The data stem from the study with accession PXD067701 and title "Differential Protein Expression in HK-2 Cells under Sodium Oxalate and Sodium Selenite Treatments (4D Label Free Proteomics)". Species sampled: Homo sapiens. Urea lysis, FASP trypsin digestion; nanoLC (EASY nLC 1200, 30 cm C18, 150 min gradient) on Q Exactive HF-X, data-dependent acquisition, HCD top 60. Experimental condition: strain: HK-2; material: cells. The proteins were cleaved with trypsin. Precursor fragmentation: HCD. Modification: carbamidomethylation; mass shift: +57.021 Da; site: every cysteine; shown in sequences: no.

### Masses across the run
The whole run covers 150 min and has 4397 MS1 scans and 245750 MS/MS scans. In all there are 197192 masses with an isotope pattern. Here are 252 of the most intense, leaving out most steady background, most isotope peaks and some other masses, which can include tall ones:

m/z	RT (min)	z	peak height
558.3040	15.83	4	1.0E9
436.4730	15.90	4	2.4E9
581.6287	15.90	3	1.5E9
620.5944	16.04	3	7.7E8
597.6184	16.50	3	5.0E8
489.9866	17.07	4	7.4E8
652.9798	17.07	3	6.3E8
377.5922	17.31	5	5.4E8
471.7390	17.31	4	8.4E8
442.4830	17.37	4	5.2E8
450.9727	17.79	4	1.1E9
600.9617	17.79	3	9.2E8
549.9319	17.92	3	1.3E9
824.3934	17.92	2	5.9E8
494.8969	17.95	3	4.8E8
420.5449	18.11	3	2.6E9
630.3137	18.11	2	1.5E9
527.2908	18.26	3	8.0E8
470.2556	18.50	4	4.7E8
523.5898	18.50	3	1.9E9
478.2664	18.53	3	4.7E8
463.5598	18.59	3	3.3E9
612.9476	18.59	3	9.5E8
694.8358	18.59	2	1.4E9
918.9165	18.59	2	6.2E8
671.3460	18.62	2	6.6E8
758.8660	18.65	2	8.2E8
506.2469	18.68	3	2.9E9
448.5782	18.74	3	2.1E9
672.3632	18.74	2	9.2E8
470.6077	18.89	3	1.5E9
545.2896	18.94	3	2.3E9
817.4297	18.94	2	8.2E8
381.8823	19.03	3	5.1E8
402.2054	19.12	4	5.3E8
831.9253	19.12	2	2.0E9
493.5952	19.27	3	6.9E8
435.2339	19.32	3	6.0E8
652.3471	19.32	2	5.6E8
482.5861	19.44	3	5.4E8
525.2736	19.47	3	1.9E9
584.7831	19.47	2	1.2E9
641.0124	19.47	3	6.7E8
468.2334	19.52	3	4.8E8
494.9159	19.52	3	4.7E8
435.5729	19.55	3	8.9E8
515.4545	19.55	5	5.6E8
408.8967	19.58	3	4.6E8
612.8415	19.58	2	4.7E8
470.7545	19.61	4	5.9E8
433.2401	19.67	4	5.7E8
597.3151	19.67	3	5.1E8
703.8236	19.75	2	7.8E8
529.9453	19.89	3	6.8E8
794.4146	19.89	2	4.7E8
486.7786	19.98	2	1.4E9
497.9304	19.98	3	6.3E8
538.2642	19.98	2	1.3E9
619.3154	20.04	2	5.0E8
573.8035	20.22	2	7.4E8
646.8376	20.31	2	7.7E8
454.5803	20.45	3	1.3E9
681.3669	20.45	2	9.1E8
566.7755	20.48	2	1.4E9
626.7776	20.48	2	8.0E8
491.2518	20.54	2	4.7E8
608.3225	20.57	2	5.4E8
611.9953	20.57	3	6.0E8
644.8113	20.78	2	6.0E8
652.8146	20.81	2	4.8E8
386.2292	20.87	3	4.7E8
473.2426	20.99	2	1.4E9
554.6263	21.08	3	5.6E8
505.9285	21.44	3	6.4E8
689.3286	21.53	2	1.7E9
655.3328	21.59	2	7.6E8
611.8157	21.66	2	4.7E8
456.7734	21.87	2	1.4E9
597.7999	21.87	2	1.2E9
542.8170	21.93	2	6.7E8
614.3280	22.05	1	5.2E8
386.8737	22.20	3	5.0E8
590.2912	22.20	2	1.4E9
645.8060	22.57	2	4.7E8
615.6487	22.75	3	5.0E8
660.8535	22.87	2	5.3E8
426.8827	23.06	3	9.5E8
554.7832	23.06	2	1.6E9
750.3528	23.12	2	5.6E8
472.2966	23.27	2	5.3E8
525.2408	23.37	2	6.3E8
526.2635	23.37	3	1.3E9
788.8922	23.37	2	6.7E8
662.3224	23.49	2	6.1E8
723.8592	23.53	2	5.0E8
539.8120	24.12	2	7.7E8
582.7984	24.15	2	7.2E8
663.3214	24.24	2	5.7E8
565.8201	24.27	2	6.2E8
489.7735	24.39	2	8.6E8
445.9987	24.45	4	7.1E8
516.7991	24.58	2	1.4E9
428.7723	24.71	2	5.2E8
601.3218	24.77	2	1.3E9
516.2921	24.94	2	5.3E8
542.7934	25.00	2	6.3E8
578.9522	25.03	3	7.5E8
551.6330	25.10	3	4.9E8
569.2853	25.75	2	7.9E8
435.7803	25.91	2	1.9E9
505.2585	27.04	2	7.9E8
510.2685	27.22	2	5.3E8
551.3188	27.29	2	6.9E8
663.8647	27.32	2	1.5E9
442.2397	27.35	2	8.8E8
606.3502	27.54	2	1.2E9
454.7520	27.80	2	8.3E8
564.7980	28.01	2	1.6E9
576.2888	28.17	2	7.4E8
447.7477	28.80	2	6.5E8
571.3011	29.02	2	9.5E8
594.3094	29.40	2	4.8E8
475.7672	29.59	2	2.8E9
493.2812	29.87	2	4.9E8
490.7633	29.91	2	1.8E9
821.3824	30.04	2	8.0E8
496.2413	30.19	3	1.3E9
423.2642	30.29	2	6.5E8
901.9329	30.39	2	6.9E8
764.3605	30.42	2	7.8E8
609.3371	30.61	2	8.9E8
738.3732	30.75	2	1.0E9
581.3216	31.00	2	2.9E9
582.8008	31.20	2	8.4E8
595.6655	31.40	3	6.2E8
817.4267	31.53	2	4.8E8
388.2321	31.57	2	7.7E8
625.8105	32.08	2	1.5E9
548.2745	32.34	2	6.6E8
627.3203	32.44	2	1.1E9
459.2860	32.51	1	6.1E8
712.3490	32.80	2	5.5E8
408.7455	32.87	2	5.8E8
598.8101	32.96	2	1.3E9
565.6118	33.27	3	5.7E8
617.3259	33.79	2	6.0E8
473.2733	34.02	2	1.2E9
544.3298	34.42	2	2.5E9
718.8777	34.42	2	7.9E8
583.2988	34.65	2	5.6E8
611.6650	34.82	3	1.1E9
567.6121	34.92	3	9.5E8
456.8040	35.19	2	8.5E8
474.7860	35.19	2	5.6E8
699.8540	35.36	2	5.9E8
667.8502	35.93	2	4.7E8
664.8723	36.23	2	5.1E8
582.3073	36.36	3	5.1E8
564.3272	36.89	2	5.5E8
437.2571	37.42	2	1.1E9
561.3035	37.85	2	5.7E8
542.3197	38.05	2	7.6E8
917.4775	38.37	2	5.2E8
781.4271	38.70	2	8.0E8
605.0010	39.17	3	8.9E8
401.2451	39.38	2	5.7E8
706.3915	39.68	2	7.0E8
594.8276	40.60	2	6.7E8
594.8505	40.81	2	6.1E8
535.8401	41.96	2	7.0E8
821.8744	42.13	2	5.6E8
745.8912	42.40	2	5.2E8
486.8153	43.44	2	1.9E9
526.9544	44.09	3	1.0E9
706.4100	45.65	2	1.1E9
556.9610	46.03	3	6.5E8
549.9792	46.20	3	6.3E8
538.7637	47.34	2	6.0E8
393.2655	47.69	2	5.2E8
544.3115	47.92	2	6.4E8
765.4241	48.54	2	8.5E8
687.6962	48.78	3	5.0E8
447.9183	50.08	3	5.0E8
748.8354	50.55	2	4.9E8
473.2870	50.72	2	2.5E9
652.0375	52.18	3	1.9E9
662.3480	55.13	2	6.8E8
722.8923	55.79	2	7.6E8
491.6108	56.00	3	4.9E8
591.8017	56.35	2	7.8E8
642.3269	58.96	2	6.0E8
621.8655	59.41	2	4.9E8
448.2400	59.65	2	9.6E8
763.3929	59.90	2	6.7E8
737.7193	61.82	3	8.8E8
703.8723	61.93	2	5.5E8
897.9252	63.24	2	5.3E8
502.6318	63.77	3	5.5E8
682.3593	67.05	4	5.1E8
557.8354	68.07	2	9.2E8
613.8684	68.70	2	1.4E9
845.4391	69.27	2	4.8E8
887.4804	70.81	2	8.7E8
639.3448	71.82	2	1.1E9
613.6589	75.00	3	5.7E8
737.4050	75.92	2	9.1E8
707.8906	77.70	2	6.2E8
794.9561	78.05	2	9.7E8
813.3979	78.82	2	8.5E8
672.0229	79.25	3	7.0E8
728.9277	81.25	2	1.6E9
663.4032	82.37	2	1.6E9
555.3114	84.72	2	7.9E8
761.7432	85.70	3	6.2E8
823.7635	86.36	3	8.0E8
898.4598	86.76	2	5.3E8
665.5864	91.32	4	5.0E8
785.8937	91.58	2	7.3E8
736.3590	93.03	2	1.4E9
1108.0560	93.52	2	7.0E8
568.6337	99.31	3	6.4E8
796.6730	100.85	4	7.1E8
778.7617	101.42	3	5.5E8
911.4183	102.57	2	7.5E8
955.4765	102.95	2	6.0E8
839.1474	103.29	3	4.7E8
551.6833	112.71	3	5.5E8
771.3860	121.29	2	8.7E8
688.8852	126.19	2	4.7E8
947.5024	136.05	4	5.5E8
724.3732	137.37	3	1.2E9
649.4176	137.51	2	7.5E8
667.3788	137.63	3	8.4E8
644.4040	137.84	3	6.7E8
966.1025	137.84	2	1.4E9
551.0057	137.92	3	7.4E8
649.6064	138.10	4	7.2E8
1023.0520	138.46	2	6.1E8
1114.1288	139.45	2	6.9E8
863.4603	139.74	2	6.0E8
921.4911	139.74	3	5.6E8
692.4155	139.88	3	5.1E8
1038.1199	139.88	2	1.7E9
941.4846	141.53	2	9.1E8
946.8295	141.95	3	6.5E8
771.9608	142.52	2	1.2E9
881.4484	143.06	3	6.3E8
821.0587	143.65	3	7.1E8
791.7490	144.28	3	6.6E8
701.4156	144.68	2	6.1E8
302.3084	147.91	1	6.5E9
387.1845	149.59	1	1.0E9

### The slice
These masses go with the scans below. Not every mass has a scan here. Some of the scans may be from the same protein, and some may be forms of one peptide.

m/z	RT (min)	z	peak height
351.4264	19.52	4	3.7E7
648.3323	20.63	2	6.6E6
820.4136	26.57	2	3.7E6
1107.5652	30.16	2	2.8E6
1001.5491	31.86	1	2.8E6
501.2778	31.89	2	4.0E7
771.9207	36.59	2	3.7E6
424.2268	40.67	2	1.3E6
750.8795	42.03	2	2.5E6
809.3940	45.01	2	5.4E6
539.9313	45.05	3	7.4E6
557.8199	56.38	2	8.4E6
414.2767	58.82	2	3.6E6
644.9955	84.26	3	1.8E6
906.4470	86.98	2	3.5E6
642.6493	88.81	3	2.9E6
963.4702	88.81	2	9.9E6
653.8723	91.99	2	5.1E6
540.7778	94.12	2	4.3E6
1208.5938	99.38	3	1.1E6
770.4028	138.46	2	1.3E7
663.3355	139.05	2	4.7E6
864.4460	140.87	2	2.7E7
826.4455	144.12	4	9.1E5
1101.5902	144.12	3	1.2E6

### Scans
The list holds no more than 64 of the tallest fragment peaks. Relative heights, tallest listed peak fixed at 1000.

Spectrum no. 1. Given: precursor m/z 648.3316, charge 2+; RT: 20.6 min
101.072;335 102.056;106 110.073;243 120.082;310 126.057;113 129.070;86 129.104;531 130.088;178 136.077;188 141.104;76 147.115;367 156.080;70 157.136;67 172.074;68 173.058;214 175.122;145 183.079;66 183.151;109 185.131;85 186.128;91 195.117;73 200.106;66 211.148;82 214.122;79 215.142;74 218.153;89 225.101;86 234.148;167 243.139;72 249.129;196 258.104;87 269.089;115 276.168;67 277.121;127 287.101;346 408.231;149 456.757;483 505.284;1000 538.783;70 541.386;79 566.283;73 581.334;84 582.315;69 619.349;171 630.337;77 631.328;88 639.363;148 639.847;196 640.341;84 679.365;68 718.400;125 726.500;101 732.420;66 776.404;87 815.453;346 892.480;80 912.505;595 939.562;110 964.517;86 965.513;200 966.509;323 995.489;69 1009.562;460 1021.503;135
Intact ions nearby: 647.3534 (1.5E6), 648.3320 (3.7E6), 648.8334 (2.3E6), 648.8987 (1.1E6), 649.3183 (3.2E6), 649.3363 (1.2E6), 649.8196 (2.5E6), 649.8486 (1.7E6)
Ranked matches:
  DGNPPPHFSISK, probability 99%
From: Cell surface glycoprotein MUC18 (MCAM, P43121)
Peak assignments: {"147.115": "y_1", "234.148": "y_2", "581.334": "y_5", "718.400": "y_6", "815.453": "y_7", "408.231": "y_7^2", "912.505": "y_8", "456.757": "y_8^2", "1009.562": "y_9", "505.284": "y_9^2", "173.058": "b_2", "287.101": "b_3", "129.104": "y_1-18", "130.088": "y_1-17", "269.089": "b_3-18", "172.074": "int(GN)", "195.117": "int(PP)", "566.283": "int(PPHFS)", "582.315": "int(PHFSI)", "679.365": "int(PPHFSI)", "110.073": "imm(H)", "120.082": "imm(F)"}

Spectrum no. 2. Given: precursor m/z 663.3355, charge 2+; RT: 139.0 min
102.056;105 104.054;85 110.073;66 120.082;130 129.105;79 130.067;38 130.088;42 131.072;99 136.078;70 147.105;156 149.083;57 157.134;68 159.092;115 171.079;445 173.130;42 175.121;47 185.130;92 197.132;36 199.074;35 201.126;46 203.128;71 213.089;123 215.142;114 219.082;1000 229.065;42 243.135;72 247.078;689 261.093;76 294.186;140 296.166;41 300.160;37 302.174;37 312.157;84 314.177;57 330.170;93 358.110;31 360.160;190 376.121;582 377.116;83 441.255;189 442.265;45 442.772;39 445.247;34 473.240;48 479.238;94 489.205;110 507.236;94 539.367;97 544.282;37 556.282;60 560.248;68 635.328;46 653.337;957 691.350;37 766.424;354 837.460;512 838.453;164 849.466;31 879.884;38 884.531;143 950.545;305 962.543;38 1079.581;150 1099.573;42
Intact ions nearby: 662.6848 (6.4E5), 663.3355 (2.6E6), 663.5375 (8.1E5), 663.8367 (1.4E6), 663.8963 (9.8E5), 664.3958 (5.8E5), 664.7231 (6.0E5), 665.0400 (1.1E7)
Ranked matches:
  DMELALPDFFK, probability 99%
From: Cartilage-associated protein (CRTAP, O75718)
Peak assignments: {"294.186": "y_2", "441.255": "y_3", "556.282": "y_4", "653.337": "y_5", "766.424": "y_6", "837.460": "y_7", "950.545": "y_8", "1079.581": "y_9", "247.078": "b_2", "376.121": "b_3", "489.205": "b_4", "560.248": "b_5", "129.105": "y_1-18", "130.088": "y_1-17", "635.328": "y_5-18", "229.065": "b_2-18", "358.110": "b_3-18", "219.082": "a_2", "157.134": "int(LA-28)", "185.130": "int(LA)", "213.089": "int(PD)", "215.142": "int(EL-28)", "243.135": "int(EL)", "261.093": "int(ME)", "296.166": "int(ELA-18)", "314.177": "int(ELA)", "360.160": "int(PDF)", "102.056": "imm(E)", "104.054": "imm(M)", "120.082": "imm(F)"}

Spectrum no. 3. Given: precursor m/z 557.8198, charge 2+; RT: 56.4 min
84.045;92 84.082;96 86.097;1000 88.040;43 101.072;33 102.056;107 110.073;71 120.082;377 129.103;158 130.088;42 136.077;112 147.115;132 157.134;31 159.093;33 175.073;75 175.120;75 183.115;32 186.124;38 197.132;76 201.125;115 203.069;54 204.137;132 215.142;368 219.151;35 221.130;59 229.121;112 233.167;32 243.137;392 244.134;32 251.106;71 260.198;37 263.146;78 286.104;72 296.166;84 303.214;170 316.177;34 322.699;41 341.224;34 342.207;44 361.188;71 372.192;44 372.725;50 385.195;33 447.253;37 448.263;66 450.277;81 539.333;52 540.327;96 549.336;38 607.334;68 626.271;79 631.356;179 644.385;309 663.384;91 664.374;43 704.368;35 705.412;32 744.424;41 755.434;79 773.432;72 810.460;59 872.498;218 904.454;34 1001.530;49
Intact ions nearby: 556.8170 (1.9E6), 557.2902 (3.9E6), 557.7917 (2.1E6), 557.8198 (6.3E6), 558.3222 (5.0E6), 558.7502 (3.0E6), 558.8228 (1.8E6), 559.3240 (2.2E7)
Ranked matches:
  LEVEPVGMLK, probability 99%
From: Cell surface glycoprotein MUC18 (MCAM, P43121)
Peak assignments: {"147.115": "y_1", "260.198": "y_2", "448.263": "y_4", "644.385": "y_6", "322.699": "y_6^2", "773.432": "y_7", "872.498": "y_8", "1001.530": "y_9", "243.137": "b_2", "342.207": "b_3", "129.103": "y_1-18", "130.088": "y_1-17", "755.434": "y_7-18", "215.142": "a_2", "197.132": "int(PV)", "201.125": "int(EV-28)", "229.121": "int(EV)", "385.195": "int(PVGM)", "84.045": "imm(E-18)", "84.082": "imm(K-17)", "86.097": "imm(L/I)", "102.056": "imm(E)"}

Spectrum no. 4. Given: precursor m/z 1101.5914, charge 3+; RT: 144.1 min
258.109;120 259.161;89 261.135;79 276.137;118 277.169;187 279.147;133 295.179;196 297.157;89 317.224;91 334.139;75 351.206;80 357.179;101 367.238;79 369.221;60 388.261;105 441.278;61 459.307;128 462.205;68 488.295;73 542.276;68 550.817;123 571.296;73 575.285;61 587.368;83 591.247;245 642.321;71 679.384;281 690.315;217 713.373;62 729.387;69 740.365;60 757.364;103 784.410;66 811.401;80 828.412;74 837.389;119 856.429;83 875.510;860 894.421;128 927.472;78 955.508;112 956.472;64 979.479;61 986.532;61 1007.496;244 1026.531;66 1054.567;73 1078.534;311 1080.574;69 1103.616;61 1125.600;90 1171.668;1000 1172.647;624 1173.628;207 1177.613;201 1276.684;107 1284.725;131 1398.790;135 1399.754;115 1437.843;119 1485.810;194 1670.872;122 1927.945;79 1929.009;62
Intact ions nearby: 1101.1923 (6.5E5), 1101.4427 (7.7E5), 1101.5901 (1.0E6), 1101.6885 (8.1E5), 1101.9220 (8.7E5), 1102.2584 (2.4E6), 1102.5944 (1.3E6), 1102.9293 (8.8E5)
Ranked matches:
  DAFQEVFGLAVVVGEAGQSNIAPQPVGYAAGLK, probability 99%
From: Protein PRRC1 (PRRC1, Q96M27)
Peak assignments: {"317.224": "y_3", "388.261": "y_4", "679.384": "y_7", "875.510": "y_9", "550.817": "y_11^2", "1171.668": "y_12", "1398.790": "y_14", "1485.810": "y_15", "334.139": "b_3", "462.205": "b_4", "591.247": "b_5", "690.315": "b_6", "837.389": "b_7", "894.421": "b_8", "1007.496": "b_9", "1078.534": "b_10", "1177.613": "b_11", "1276.684": "b_12", "986.532": "y_10-17", "955.508": "y_20-18^2", "1054.567": "y_22-18^2", "258.109": "int(QE)", "276.137": "int(FQ)", "297.157": "int(APQ)", "357.179": "int(QEV)"}

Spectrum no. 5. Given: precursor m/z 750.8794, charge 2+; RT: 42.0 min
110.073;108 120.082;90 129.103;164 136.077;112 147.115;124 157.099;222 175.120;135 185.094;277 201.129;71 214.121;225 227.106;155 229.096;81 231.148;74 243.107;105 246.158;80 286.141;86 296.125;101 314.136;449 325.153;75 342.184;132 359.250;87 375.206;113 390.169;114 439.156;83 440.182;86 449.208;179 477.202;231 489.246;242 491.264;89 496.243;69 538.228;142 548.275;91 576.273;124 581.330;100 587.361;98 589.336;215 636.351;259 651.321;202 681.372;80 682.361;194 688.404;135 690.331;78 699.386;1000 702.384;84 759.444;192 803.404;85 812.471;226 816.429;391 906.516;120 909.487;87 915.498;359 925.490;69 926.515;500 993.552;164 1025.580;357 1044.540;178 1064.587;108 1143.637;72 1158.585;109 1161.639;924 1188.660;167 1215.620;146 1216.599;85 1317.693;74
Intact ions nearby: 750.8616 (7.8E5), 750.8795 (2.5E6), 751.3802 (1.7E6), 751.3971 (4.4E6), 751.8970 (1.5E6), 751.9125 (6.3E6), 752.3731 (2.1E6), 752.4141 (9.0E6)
Ranked matches:
  GDLGNEVNDDILAR, probability 99%
From: RNA-binding protein 42 (RBM42, Q9BTD8)
Peak assignments: {"175.120": "y_1", "246.158": "y_2", "587.361": "y_5", "702.384": "y_6", "816.429": "y_7", "915.498": "y_8", "1044.540": "y_9", "1158.585": "y_10", "286.141": "b_3", "325.153": "b_4-18", "440.182": "b_5-17"}

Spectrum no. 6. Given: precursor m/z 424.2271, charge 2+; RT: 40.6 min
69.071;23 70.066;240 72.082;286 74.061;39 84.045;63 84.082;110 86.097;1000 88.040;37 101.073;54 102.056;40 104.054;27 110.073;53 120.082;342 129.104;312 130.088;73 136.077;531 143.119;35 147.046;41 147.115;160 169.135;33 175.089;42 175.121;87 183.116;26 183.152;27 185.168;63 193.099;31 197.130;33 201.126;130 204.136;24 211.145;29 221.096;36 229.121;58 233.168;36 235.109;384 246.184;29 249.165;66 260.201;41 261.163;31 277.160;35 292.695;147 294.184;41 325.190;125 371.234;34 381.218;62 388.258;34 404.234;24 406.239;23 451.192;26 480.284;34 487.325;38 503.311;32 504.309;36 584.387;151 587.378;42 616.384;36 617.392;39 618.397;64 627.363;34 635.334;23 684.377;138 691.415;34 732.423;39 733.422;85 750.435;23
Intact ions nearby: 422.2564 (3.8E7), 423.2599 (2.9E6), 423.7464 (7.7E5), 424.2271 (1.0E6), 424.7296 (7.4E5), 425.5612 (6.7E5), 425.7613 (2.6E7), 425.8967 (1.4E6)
Ranked matches:
  YGFVSFK, probability 95%
From: RNA-binding protein 42 (RBM42, Q9BTD8)
Peak assignments: {"147.115": "y_1", "294.184": "y_2", "381.218": "y_3", "480.284": "y_4", "627.363": "y_5", "684.377": "y_6", "221.096": "b_2", "129.104": "y_1-18", "130.088": "y_1-17", "277.160": "y_2-17", "193.099": "a_2", "72.082": "imm(V)", "84.082": "imm(K-17)", "120.082": "imm(F)", "136.077": "imm(Y)"}

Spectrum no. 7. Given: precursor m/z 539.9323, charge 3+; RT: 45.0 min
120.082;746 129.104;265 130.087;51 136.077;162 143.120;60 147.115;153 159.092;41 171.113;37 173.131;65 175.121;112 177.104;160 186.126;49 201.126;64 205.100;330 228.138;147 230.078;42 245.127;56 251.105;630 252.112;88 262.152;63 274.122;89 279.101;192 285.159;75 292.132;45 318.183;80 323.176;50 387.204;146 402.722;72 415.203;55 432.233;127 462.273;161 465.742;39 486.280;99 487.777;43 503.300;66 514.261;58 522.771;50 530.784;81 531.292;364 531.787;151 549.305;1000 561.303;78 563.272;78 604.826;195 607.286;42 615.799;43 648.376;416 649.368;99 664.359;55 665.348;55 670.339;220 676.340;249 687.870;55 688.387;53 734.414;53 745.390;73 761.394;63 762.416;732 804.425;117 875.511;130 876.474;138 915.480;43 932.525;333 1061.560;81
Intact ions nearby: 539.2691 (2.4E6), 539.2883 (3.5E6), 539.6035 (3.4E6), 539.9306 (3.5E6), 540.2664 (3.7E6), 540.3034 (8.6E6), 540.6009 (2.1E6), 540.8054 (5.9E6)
Ranked matches:
  DYMFSGLKDETVGR, probability 90%
From: Protein XRP2 (RP2, O75695)
Peak assignments: {"175.121": "y_1", "561.303": "y_5", "676.340": "y_6", "804.425": "y_7", "402.722": "y_7^2", "487.777": "y_9^2", "1061.560": "y_10", "531.292": "y_10^2", "604.826": "y_11^2", "670.339": "y_12^2", "279.101": "b_2", "522.771": "y_10-17^2", "251.105": "a_2", "274.122": "int(FSG-18)", "292.132": "int(FSG)", "120.082": "imm(F)", "136.077": "imm(Y)"}
Probably mixed in: FGLNVSSISR, charge 2, m/z 540.30; its peaks: b_2 205.100, y_2 262.152, b_3 318.183, y_4 462.273, y_5 549.305, y_6 648.376, y_7 762.416, y_9 932.525

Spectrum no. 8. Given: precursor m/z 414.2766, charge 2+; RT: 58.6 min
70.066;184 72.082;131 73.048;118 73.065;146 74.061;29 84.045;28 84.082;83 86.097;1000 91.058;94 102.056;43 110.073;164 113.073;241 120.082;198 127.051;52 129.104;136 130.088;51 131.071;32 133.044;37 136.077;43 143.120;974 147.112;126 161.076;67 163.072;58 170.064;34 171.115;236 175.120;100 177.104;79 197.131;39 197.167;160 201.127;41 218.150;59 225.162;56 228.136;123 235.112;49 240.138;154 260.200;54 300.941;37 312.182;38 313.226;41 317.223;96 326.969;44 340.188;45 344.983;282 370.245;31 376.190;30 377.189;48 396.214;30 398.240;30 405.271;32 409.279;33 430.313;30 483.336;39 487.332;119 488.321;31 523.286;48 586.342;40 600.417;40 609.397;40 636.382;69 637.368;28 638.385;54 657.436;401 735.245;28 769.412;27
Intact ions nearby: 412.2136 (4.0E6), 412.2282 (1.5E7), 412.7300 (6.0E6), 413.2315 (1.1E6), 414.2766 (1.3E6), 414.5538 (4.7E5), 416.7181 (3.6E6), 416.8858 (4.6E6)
Ranked matches:
  GLGLGLGLK, probability 99%
From: RNA-binding protein 42 (RBM42, Q9BTD8)
Peak assignments: {"147.112": "y_1", "260.200": "y_2", "317.223": "y_3", "430.313": "y_4", "487.332": "y_5", "600.417": "y_6", "657.436": "y_7", "171.115": "b_2", "228.136": "b_3", "398.240": "b_5", "129.104": "y_1-18", "130.088": "y_1-17", "143.120": "a_2", "405.271": "precursor-18^2", "84.082": "imm(K-17)", "86.097": "imm(L/I)"}

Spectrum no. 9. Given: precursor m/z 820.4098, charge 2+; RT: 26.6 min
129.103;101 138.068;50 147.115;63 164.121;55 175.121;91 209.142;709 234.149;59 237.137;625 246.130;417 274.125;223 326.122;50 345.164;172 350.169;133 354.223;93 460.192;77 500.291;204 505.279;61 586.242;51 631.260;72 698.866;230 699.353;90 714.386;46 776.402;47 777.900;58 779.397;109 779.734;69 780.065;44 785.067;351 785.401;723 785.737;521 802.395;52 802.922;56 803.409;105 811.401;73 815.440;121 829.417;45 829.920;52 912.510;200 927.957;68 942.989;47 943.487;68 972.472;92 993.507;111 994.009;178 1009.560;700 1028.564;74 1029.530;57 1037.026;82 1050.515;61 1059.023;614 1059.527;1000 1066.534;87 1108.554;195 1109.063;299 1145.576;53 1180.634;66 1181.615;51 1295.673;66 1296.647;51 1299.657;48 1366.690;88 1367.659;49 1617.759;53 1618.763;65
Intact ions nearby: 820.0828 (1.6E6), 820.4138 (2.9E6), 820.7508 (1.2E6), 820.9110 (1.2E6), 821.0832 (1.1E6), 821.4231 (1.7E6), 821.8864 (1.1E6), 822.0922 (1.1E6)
Compared with scan 1, the neutral mass is about 344.16 Da heavier. Shared peaks include scan 1's y_1, y_2, y_7, y_8, y_9 and y_9^2. Shifted by that mass: scan 1's b_3 to 631.260 (b_6 here).
Ranked matches:
  CLADGNPPPHFSISK, probability 99%
From: Cell surface glycoprotein MUC18 (MCAM, P43121)
Peak assignments: {"147.115": "y_1", "234.149": "y_2", "815.440": "y_7", "912.510": "y_8", "1009.560": "y_9", "505.279": "y_9^2", "1180.634": "y_11", "1295.673": "y_12", "1366.690": "y_13", "274.125": "b_2", "345.164": "b_3", "460.192": "b_4", "631.260": "b_6", "129.103": "y_1-18", "246.130": "a_2", "811.401": "precursor-18^2"}

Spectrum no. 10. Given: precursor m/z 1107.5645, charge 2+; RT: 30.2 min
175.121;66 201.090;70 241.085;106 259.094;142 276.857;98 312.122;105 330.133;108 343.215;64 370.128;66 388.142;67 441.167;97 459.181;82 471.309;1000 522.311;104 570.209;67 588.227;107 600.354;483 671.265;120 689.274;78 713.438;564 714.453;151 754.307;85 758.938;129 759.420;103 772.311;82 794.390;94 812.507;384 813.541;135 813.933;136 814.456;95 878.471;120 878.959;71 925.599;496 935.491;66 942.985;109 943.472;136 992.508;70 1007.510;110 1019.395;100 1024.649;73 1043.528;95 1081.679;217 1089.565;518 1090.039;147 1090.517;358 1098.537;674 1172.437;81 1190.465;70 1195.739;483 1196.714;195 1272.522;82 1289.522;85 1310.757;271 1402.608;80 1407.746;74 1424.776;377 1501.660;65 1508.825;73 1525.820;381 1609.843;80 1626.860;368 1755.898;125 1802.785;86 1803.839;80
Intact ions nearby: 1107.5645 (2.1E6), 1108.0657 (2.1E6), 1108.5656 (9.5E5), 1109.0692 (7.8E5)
Ranked matches:
  EAEEETTNDNGVLVLEPARK, probability 99%
From: Cell surface glycoprotein MUC18 (MCAM, P43121)
Peak assignments: {"471.309": "y_4", "600.354": "y_5", "713.438": "y_6", "812.507": "y_7", "925.599": "y_8", "1024.649": "y_9", "1081.679": "y_10", "1195.739": "y_11", "1310.757": "y_12", "1424.776": "y_13", "1525.820": "y_14", "1626.860": "y_15", "813.933": "y_15^2", "1755.898": "y_16", "878.471": "y_16^2", "942.985": "y_17^2", "1007.510": "y_18^2", "201.090": "b_2", "330.133": "b_3", "459.181": "b_4", "588.227": "b_5", "689.274": "b_6", "1019.395": "b_9", "1190.465": "b_11", "1289.522": "b_12", "1402.608": "b_13", "1501.660": "b_14", "1407.746": "y_13-17", "1508.825": "y_14-17", "1609.843": "y_15-17", "312.122": "b_3-18", "441.167": "b_4-18", "570.209": "b_5-18", "671.265": "b_6-18", "772.311": "b_7-18", "1172.437": "b_11-18", "1272.522": "b_12-17", "1098.537": "precursor-18^2", "241.085": "int(EE-18)", "259.094": "int(EE)"}

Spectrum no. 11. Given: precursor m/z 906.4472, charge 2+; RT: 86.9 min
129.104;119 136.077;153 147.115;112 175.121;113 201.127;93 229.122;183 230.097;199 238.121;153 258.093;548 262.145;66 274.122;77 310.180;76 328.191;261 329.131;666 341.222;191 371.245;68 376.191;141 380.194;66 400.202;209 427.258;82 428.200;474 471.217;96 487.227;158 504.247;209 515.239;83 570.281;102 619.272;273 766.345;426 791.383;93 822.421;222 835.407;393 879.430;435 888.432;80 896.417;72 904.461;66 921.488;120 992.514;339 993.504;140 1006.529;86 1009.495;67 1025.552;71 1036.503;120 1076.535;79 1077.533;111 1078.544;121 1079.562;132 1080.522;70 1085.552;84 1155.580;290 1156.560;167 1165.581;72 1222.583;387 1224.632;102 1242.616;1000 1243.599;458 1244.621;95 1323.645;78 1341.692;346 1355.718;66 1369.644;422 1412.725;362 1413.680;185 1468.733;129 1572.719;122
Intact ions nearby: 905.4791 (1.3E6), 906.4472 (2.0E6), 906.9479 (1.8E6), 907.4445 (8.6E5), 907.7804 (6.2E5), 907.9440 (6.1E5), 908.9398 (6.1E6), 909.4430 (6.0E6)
Ranked matches:
  AAPCAVSYLLFDQNDK, probability 99%
From: Cartilage-associated protein (CRTAP, O75718)
Peak assignments: {"147.115": "y_1", "262.145": "y_2", "376.191": "y_3", "504.247": "y_4", "619.272": "y_5", "766.345": "y_6", "879.430": "y_7", "992.514": "y_8", "1155.580": "y_9", "1242.616": "y_10", "1341.692": "y_11", "1412.725": "y_12", "835.407": "y_14^2", "570.281": "b_6", "129.104": "y_1-18", "487.227": "y_4-17", "329.131": "int(APC)", "428.200": "int(PCAV)", "136.077": "imm(Y)"}

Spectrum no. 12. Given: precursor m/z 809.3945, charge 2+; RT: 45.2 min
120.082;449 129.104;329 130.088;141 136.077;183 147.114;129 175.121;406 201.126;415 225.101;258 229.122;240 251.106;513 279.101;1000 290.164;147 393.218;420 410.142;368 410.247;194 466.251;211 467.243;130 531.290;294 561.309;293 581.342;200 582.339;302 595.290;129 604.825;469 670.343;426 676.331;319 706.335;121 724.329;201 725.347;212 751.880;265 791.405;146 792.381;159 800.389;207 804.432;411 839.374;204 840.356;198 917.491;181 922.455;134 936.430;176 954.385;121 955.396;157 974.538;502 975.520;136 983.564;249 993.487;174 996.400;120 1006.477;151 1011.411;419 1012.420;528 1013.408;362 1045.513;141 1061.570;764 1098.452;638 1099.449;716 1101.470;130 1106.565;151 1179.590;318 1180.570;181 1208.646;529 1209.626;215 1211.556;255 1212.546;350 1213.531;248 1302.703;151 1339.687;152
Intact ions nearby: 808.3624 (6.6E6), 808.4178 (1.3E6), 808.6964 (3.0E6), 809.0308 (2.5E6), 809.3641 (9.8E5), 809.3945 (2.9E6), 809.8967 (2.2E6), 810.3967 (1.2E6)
Same neutral mass as scan 7, at another charge and at about the same time. The peaks in common include scan 7's y_1, y_5, y_6, y_7, y_10, y_10^2, y_11^2 and y_12^2.
Ranked matches:
  DYMFSGLKDETVGR, probability 99%
From: Protein XRP2 (RP2, O75695)
Peak assignments: {"175.121": "y_1", "561.309": "y_5", "676.331": "y_6", "804.432": "y_7", "974.538": "y_9", "1061.570": "y_10", "531.290": "y_10^2", "1208.646": "y_11", "604.825": "y_11^2", "1339.687": "y_12", "670.343": "y_12^2", "751.880": "y_13^2", "279.101": "b_2", "410.142": "b_3", "251.106": "a_2", "800.389": "precursor-18^2", "201.126": "int(TV)", "120.082": "imm(F)", "136.077": "imm(Y)"}
Probably mixed in: EVFSSCSSEVVLSGDDEEYQR, charge 3, m/z 808.03; its peaks: b_2 229.122, y_4 595.290, y_7 954.385, y_8 1011.411, y_9 1098.452

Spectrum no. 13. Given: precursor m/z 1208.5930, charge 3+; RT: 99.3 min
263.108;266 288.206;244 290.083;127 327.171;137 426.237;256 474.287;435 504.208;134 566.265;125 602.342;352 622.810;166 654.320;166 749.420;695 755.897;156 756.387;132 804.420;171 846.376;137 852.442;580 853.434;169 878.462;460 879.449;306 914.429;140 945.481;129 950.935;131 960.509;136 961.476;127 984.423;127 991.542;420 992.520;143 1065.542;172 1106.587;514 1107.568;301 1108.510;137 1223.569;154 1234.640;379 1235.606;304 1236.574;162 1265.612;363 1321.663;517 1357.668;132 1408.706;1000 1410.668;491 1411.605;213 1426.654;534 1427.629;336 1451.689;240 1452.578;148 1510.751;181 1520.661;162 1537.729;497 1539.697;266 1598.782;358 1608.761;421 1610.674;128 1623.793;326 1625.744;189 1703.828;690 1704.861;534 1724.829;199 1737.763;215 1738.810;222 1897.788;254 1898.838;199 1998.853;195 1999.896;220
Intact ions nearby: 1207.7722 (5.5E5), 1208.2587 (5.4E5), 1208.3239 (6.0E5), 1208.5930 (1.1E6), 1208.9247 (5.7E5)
Ranked matches:
  VSPAAPERQEGSSLTLTCEAESSQDLEFQWLR as its M+2 isotope, probability 90%
From: Cell surface glycoprotein MUC18 (MCAM, P43121)
Peak assignments: {"288.206": "y_2", "474.287": "y_3", "602.342": "y_4", "749.420": "y_5", "878.462": "y_6", "991.542": "y_7", "1106.587": "y_8", "1234.640": "y_9", "1321.663": "y_10", "1408.706": "y_11", "1537.729": "y_12", "1608.761": "y_13", "1998.853": "y_16", "1598.782": "y_27^2", "426.237": "b_5", "1065.542": "b_10", "1510.751": "b_15", "755.897": "b_15^2", "1625.744": "y_28-17^2", "327.171": "int(SPAA)"}

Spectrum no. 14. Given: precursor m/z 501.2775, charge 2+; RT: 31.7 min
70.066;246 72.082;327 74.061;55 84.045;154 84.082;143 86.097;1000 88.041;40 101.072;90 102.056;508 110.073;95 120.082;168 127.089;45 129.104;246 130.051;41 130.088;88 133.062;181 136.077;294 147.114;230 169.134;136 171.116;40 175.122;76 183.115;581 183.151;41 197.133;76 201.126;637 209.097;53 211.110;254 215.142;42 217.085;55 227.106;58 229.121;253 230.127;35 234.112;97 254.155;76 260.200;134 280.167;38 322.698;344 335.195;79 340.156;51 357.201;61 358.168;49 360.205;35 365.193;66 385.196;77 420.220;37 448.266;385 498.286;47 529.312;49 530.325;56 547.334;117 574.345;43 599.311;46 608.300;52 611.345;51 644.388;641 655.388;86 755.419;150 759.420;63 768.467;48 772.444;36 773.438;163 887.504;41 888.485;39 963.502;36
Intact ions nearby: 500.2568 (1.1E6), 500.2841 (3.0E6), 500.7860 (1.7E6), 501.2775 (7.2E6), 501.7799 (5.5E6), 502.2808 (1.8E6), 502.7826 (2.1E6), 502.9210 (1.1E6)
Against scan 3, this peptide measures about 113.08 Da lighter. Shared peaks include that scan's y_1, y_2, y_4, y_6, y_6^2 and y_7. Shifted by that mass: that scan's b_3 to 229.121 (b_2 here).
Ranked matches:
  EVEPVGMLK, probability 99%
From: Cell surface glycoprotein MUC18 (MCAM, P43121)
Peak assignments: {"147.114": "y_1", "260.200": "y_2", "448.266": "y_4", "547.334": "y_5", "644.388": "y_6", "322.698": "y_6^2", "773.438": "y_7", "229.121": "b_2", "358.168": "b_3", "129.104": "y_1-18", "130.088": "y_1-17", "755.419": "y_7-18", "211.110": "b_2-18", "340.156": "b_3-18", "102.056": "a_1", "201.126": "a_2", "209.097": "int(EP-18)", "227.106": "int(EP)", "254.155": "int(PVG)", "385.196": "int(PVGM)", "70.066": "imm(P)", "72.082": "imm(V)", "84.045": "imm(E-18)", "84.082": "imm(K-17)", "86.097": "imm(L/I)", "230.127": "b_2 13C"}

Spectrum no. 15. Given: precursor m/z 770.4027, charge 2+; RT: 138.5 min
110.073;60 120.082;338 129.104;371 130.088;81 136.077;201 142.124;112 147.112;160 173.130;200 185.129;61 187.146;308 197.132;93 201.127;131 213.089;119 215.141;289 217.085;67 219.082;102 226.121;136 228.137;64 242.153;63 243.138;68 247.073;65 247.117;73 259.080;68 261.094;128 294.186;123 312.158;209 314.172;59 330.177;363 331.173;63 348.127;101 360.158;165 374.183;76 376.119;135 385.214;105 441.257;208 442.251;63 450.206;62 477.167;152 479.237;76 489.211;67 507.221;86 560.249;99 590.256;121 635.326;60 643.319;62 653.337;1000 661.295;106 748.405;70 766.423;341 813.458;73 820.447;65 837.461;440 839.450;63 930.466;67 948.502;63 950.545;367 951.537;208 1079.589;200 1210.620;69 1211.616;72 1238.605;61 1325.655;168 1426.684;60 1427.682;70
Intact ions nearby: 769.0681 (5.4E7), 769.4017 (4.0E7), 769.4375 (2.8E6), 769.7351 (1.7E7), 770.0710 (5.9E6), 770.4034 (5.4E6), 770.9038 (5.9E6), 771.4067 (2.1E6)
Relative to scan 2, this peptide measures about 214.13 Da heavier. Recurring here: that scan's y_2, y_3, y_5, y_6, y_7, y_8 and y_9. Moved by the same mass: that scan's b_3 to 590.256 (b_5 here).
Ranked matches:
  ITDMELALPDFFK, probability 99%
From: Cartilage-associated protein (CRTAP, O75718)
Peak assignments: {"147.112": "y_1", "294.186": "y_2", "441.257": "y_3", "653.337": "y_5", "766.423": "y_6", "837.461": "y_7", "950.545": "y_8", "1079.589": "y_9", "1210.620": "y_10", "1325.655": "y_11", "215.141": "b_2", "590.256": "b_5", "129.104": "y_1-18", "130.088": "y_1-17", "635.326": "y_5-18", "748.405": "y_6-18", "197.132": "b_2-18", "312.158": "b_3-18", "187.146": "a_2", "185.129": "int(LA)", "213.089": "int(PD)", "217.085": "int(TD)", "243.138": "int(EL)", "261.094": "int(ME)", "314.172": "int(ELA)", "348.127": "int(TDM)", "360.158": "int(PDF)", "376.119": "int(DME)", "477.167": "int(TDME)", "489.211": "int(DMEL)", "120.082": "imm(F)", "1211.616": "y_10 13C"}

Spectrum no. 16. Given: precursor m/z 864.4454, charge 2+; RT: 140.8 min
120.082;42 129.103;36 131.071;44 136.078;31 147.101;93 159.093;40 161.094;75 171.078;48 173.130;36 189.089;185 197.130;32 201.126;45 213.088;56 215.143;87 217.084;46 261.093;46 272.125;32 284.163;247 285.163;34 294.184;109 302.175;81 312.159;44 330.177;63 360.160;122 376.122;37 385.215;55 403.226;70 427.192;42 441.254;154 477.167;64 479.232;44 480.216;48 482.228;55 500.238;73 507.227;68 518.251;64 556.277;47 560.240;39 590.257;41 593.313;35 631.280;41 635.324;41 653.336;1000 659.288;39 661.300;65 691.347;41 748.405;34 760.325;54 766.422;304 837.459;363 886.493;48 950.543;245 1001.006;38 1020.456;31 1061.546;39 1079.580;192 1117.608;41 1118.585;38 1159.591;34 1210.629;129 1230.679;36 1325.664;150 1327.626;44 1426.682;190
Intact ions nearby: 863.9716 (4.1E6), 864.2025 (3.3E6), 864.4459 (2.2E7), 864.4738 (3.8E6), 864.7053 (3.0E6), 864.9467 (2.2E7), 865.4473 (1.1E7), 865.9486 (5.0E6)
Relative to scan 15, this peptide measures about 188.09 Da heavier. The peaks in common include that scan's y_3, y_5, y_6, y_7, y_8, y_9, y_10 and y_11. Shifted by that mass: that scan's b_2 to 403.226 (b_4 here).
Ranked matches:
  TSITDMELALPDFFK, probability 99%
From: Cartilage-associated protein (CRTAP, O75718)
Peak assignments: {"294.184": "y_2", "441.254": "y_3", "556.277": "y_4", "653.336": "y_5", "766.422": "y_6", "837.459": "y_7", "950.543": "y_8", "1079.580": "y_9", "1210.629": "y_10", "1325.664": "y_11", "189.089": "b_2", "302.175": "b_3", "403.226": "b_4", "518.251": "b_5", "129.103": "y_1-18", "635.324": "y_5-18", "748.405": "y_6-18", "171.078": "b_2-18", "284.163": "b_3-18", "385.215": "b_4-18", "500.238": "b_5-18", "631.280": "b_6-18", "760.325": "b_7-18", "161.094": "a_2", "173.130": "int(SI-28)", "197.130": "int(IT-18)", "201.126": "int(SI)", "213.088": "int(PD)", "215.143": "int(IT)", "217.084": "int(TD)", "261.093": "int(ME)", "360.160": "int(PDF)", "376.122": "int(DME)", "477.167": "int(TDME)", "507.227": "int(PDFF)", "120.082": "imm(F)"}

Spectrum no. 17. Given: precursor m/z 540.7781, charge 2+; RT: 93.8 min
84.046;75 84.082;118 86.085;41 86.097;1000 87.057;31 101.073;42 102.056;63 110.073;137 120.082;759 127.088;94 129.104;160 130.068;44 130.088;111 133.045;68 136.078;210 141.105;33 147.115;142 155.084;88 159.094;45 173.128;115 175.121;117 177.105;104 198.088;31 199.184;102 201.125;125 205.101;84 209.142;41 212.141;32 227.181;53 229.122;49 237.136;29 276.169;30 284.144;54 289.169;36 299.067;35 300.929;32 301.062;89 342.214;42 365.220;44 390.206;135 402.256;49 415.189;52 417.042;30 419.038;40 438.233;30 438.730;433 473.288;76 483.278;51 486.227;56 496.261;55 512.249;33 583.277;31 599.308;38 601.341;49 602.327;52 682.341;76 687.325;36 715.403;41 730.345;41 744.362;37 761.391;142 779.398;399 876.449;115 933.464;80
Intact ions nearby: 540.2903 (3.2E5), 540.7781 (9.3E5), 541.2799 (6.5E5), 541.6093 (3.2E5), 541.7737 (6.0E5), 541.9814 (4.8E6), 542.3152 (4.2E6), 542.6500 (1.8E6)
Ranked matches:
  FGPPWMAFK, probability 99%
From: Cell surface glycoprotein MUC18 (MCAM, P43121)
Peak assignments: {"147.115": "y_1", "365.220": "y_3", "496.261": "y_4", "682.341": "y_5", "779.398": "y_6", "390.206": "y_6^2", "876.449": "y_7", "438.730": "y_7^2", "933.464": "y_8", "205.101": "b_2", "129.104": "y_1-18", "130.088": "y_1-17", "284.144": "b_3-18", "177.105": "a_2", "583.277": "int(PPWMA)", "730.345": "int(PPWMAF)", "84.082": "imm(K-17)", "120.082": "imm(F)", "159.094": "imm(W)"}

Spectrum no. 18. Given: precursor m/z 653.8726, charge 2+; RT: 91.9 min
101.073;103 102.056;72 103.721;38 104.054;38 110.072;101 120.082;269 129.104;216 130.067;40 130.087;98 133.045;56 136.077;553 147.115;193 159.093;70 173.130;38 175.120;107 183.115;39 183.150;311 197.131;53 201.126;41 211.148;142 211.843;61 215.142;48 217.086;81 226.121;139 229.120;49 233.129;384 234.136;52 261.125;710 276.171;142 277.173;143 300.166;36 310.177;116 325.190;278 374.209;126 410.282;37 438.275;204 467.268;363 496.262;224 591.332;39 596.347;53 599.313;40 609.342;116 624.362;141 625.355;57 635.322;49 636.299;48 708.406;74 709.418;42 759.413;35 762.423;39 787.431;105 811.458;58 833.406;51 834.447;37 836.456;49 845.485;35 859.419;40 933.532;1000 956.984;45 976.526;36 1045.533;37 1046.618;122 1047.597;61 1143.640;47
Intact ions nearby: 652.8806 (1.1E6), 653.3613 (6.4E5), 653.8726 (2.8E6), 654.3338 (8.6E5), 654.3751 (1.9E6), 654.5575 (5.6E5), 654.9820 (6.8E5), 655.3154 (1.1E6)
Ranked matches:
  YPIPQVIWYK, probability 99%
From: Cell surface glycoprotein MUC18 (MCAM, P43121)
Peak assignments: {"147.115": "y_1", "310.177": "y_2", "496.262": "y_3", "609.342": "y_4", "708.406": "y_5", "836.456": "y_6", "933.532": "y_7", "467.268": "y_7^2", "1046.618": "y_8", "1143.640": "y_9", "261.125": "b_2", "374.209": "b_3", "599.313": "b_5", "811.458": "b_7", "129.104": "y_1-18", "130.087": "y_1-17", "591.332": "y_4-18", "233.129": "a_2", "226.121": "int(PQ)", "325.190": "int(PQV)", "438.275": "int(IPQV)", "101.073": "imm(Q)", "136.077": "imm(Y)", "159.093": "imm(W)"}

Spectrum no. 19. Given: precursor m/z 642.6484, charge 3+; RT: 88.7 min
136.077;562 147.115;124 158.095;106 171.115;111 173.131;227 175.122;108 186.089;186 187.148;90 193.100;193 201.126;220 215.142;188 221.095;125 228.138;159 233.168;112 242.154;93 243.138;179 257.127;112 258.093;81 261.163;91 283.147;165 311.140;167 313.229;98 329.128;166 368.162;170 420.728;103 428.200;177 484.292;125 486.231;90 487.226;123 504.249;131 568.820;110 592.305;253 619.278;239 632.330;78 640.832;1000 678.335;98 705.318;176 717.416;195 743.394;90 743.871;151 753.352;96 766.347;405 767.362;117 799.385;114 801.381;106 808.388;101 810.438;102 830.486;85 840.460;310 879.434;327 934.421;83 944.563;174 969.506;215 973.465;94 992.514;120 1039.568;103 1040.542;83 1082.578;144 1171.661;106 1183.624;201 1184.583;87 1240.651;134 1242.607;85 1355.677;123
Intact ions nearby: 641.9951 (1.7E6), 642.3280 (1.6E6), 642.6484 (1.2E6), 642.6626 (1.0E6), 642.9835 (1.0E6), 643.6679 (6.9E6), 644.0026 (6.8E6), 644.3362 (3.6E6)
Compared with scan 11, the neutral mass is about 114.04 Da heavier. The peaks in common include scan 11's y_1, y_4, y_5, y_6, y_7, y_8 and y_10.
Ranked matches:
  NAAPCAVSYLLFDQNDK, probability 99%
From: Cartilage-associated protein (CRTAP, O75718)
Peak assignments: {"147.115": "y_1", "504.249": "y_4", "619.278": "y_5", "766.347": "y_6", "879.434": "y_7", "992.514": "y_8", "1242.607": "y_10", "186.089": "b_2", "257.127": "b_3", "934.421": "b_9", "486.231": "y_4-18", "487.226": "y_4-17", "753.352": "b_8-18", "158.095": "a_2", "428.200": "int(PCAV)", "136.077": "imm(Y)"}

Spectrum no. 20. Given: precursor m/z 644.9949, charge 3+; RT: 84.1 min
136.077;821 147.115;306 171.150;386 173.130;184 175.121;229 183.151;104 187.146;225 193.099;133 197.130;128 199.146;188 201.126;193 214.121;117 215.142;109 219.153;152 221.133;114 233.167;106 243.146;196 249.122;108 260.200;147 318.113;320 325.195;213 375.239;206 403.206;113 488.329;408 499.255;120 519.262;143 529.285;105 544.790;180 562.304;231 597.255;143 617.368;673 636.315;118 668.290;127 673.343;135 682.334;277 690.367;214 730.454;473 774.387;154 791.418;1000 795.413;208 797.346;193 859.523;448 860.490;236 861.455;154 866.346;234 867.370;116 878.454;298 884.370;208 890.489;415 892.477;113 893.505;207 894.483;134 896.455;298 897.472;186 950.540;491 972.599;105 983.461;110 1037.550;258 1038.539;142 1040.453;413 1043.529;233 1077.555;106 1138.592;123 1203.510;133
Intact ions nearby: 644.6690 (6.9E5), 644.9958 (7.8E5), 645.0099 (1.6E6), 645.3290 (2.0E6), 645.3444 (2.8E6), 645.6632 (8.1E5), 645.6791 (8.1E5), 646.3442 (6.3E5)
Ranked matches:
  SGEHWAESVGYLEISLR, probability 99%
From: Cartilage-associated protein (CRTAP, O75718)
Peak assignments: {"175.121": "y_1", "375.239": "y_3", "488.329": "y_4", "617.368": "y_5", "730.454": "y_6", "950.540": "y_8", "668.290": "b_6", "884.370": "b_8", "1040.453": "b_10", "1203.510": "b_11", "866.346": "b_8-18", "136.077": "imm(Y)"}

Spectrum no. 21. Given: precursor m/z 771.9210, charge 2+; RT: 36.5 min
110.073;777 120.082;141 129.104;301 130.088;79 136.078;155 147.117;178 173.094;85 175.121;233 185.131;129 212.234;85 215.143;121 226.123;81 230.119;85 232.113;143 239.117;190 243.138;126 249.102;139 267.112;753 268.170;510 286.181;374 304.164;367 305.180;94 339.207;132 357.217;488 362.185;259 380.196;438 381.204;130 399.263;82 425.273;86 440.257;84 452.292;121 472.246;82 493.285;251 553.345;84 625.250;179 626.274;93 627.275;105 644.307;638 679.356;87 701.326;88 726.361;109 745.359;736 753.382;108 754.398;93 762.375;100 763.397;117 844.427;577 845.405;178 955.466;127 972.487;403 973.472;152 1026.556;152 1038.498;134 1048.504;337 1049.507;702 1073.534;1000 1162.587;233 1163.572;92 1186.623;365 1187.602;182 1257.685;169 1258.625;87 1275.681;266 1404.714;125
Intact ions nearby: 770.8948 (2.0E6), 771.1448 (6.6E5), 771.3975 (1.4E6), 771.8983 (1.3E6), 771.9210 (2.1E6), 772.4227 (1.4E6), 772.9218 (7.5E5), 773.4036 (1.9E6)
Ranked matches:
  ATLALTQVTPQDER, probability 99%
From: Cell surface glycoprotein MUC18 (MCAM, P43121)
Peak assignments: {"175.121": "y_1", "304.164": "y_2", "644.307": "y_5", "745.359": "y_6", "844.427": "y_7", "972.487": "y_8", "1073.534": "y_9", "1186.623": "y_10", "173.094": "b_2", "286.181": "b_3", "357.217": "b_4", "627.275": "y_5-17", "955.466": "y_8-17", "268.170": "b_3-18", "339.207": "b_4-18", "452.292": "b_5-18", "553.345": "b_6-18", "763.397": "precursor-17^2", "185.131": "int(LA)", "215.143": "int(TL)", "226.123": "int(PQ)", "399.263": "int(TLAL)"}

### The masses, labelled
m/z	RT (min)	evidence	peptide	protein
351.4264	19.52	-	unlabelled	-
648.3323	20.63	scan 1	DGNPPPHFSISK	MCAM
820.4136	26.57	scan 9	CLADGNPPPHFSISK	MCAM
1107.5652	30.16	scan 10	EAEEETTNDNGVLVLEPARK	MCAM
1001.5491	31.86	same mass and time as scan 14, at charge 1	EVEPVGMLK	MCAM
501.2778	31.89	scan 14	EVEPVGMLK	MCAM
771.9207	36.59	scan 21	ATLALTQVTPQDER	MCAM
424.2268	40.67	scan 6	YGFVSFK	RBM42
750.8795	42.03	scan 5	GDLGNEVNDDILAR	RBM42
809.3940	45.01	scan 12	DYMFSGLKDETVGR	RP2
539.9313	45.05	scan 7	DYMFSGLKDETVGR	RP2
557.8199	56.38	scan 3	LEVEPVGMLK	MCAM
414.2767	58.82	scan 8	GLGLGLGLK	RBM42
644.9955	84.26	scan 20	SGEHWAESVGYLEISLR	CRTAP
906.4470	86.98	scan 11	AAPCAVSYLLFDQNDK	CRTAP
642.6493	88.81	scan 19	NAAPCAVSYLLFDQNDK	CRTAP
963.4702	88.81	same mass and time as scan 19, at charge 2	NAAPCAVSYLLFDQNDK	CRTAP
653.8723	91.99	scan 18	YPIPQVIWYK	MCAM
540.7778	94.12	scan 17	FGPPWMAFK	MCAM
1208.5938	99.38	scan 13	VSPAAPERQEGSSLTLTCEAESSQDLEFQWLR as its M+2 isotope	MCAM
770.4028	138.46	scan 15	ITDMELALPDFFK	CRTAP
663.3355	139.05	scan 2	DMELALPDFFK	CRTAP
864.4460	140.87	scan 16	TSITDMELALPDFFK	CRTAP
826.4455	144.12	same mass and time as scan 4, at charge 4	DAFQEVFGLAVVVGEAGQSNIAPQPVGYAAGLK	PRRC1
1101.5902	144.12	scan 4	DAFQEVFGLAVVVGEAGQSNIAPQPVGYAAGLK	PRRC1

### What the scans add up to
- Scans 1, 3, 9, 10, 13, 14, 17, 18 and 21: 9 peptides of Cell surface glycoprotein MUC18 (MCAM, P43121). These scans cover residues 99-112, 167-176, 254-263, 272-286, 293-312, 348-379 and 428-436 of its 646 residues.
- Scans 2, 11, 15, 16, 19 and 20: 6 peptides of Cartilage-associated protein (CRTAP, O75718). These scans cover residues 56-72, 224-238 and 313-329 of its 401 residues.
- Scans 5, 6 and 8: 3 peptides of RNA-binding protein 42 (RBM42, Q9BTD8). These scans cover residues 238-246, 386-399 and 424-430 of its 480 residues.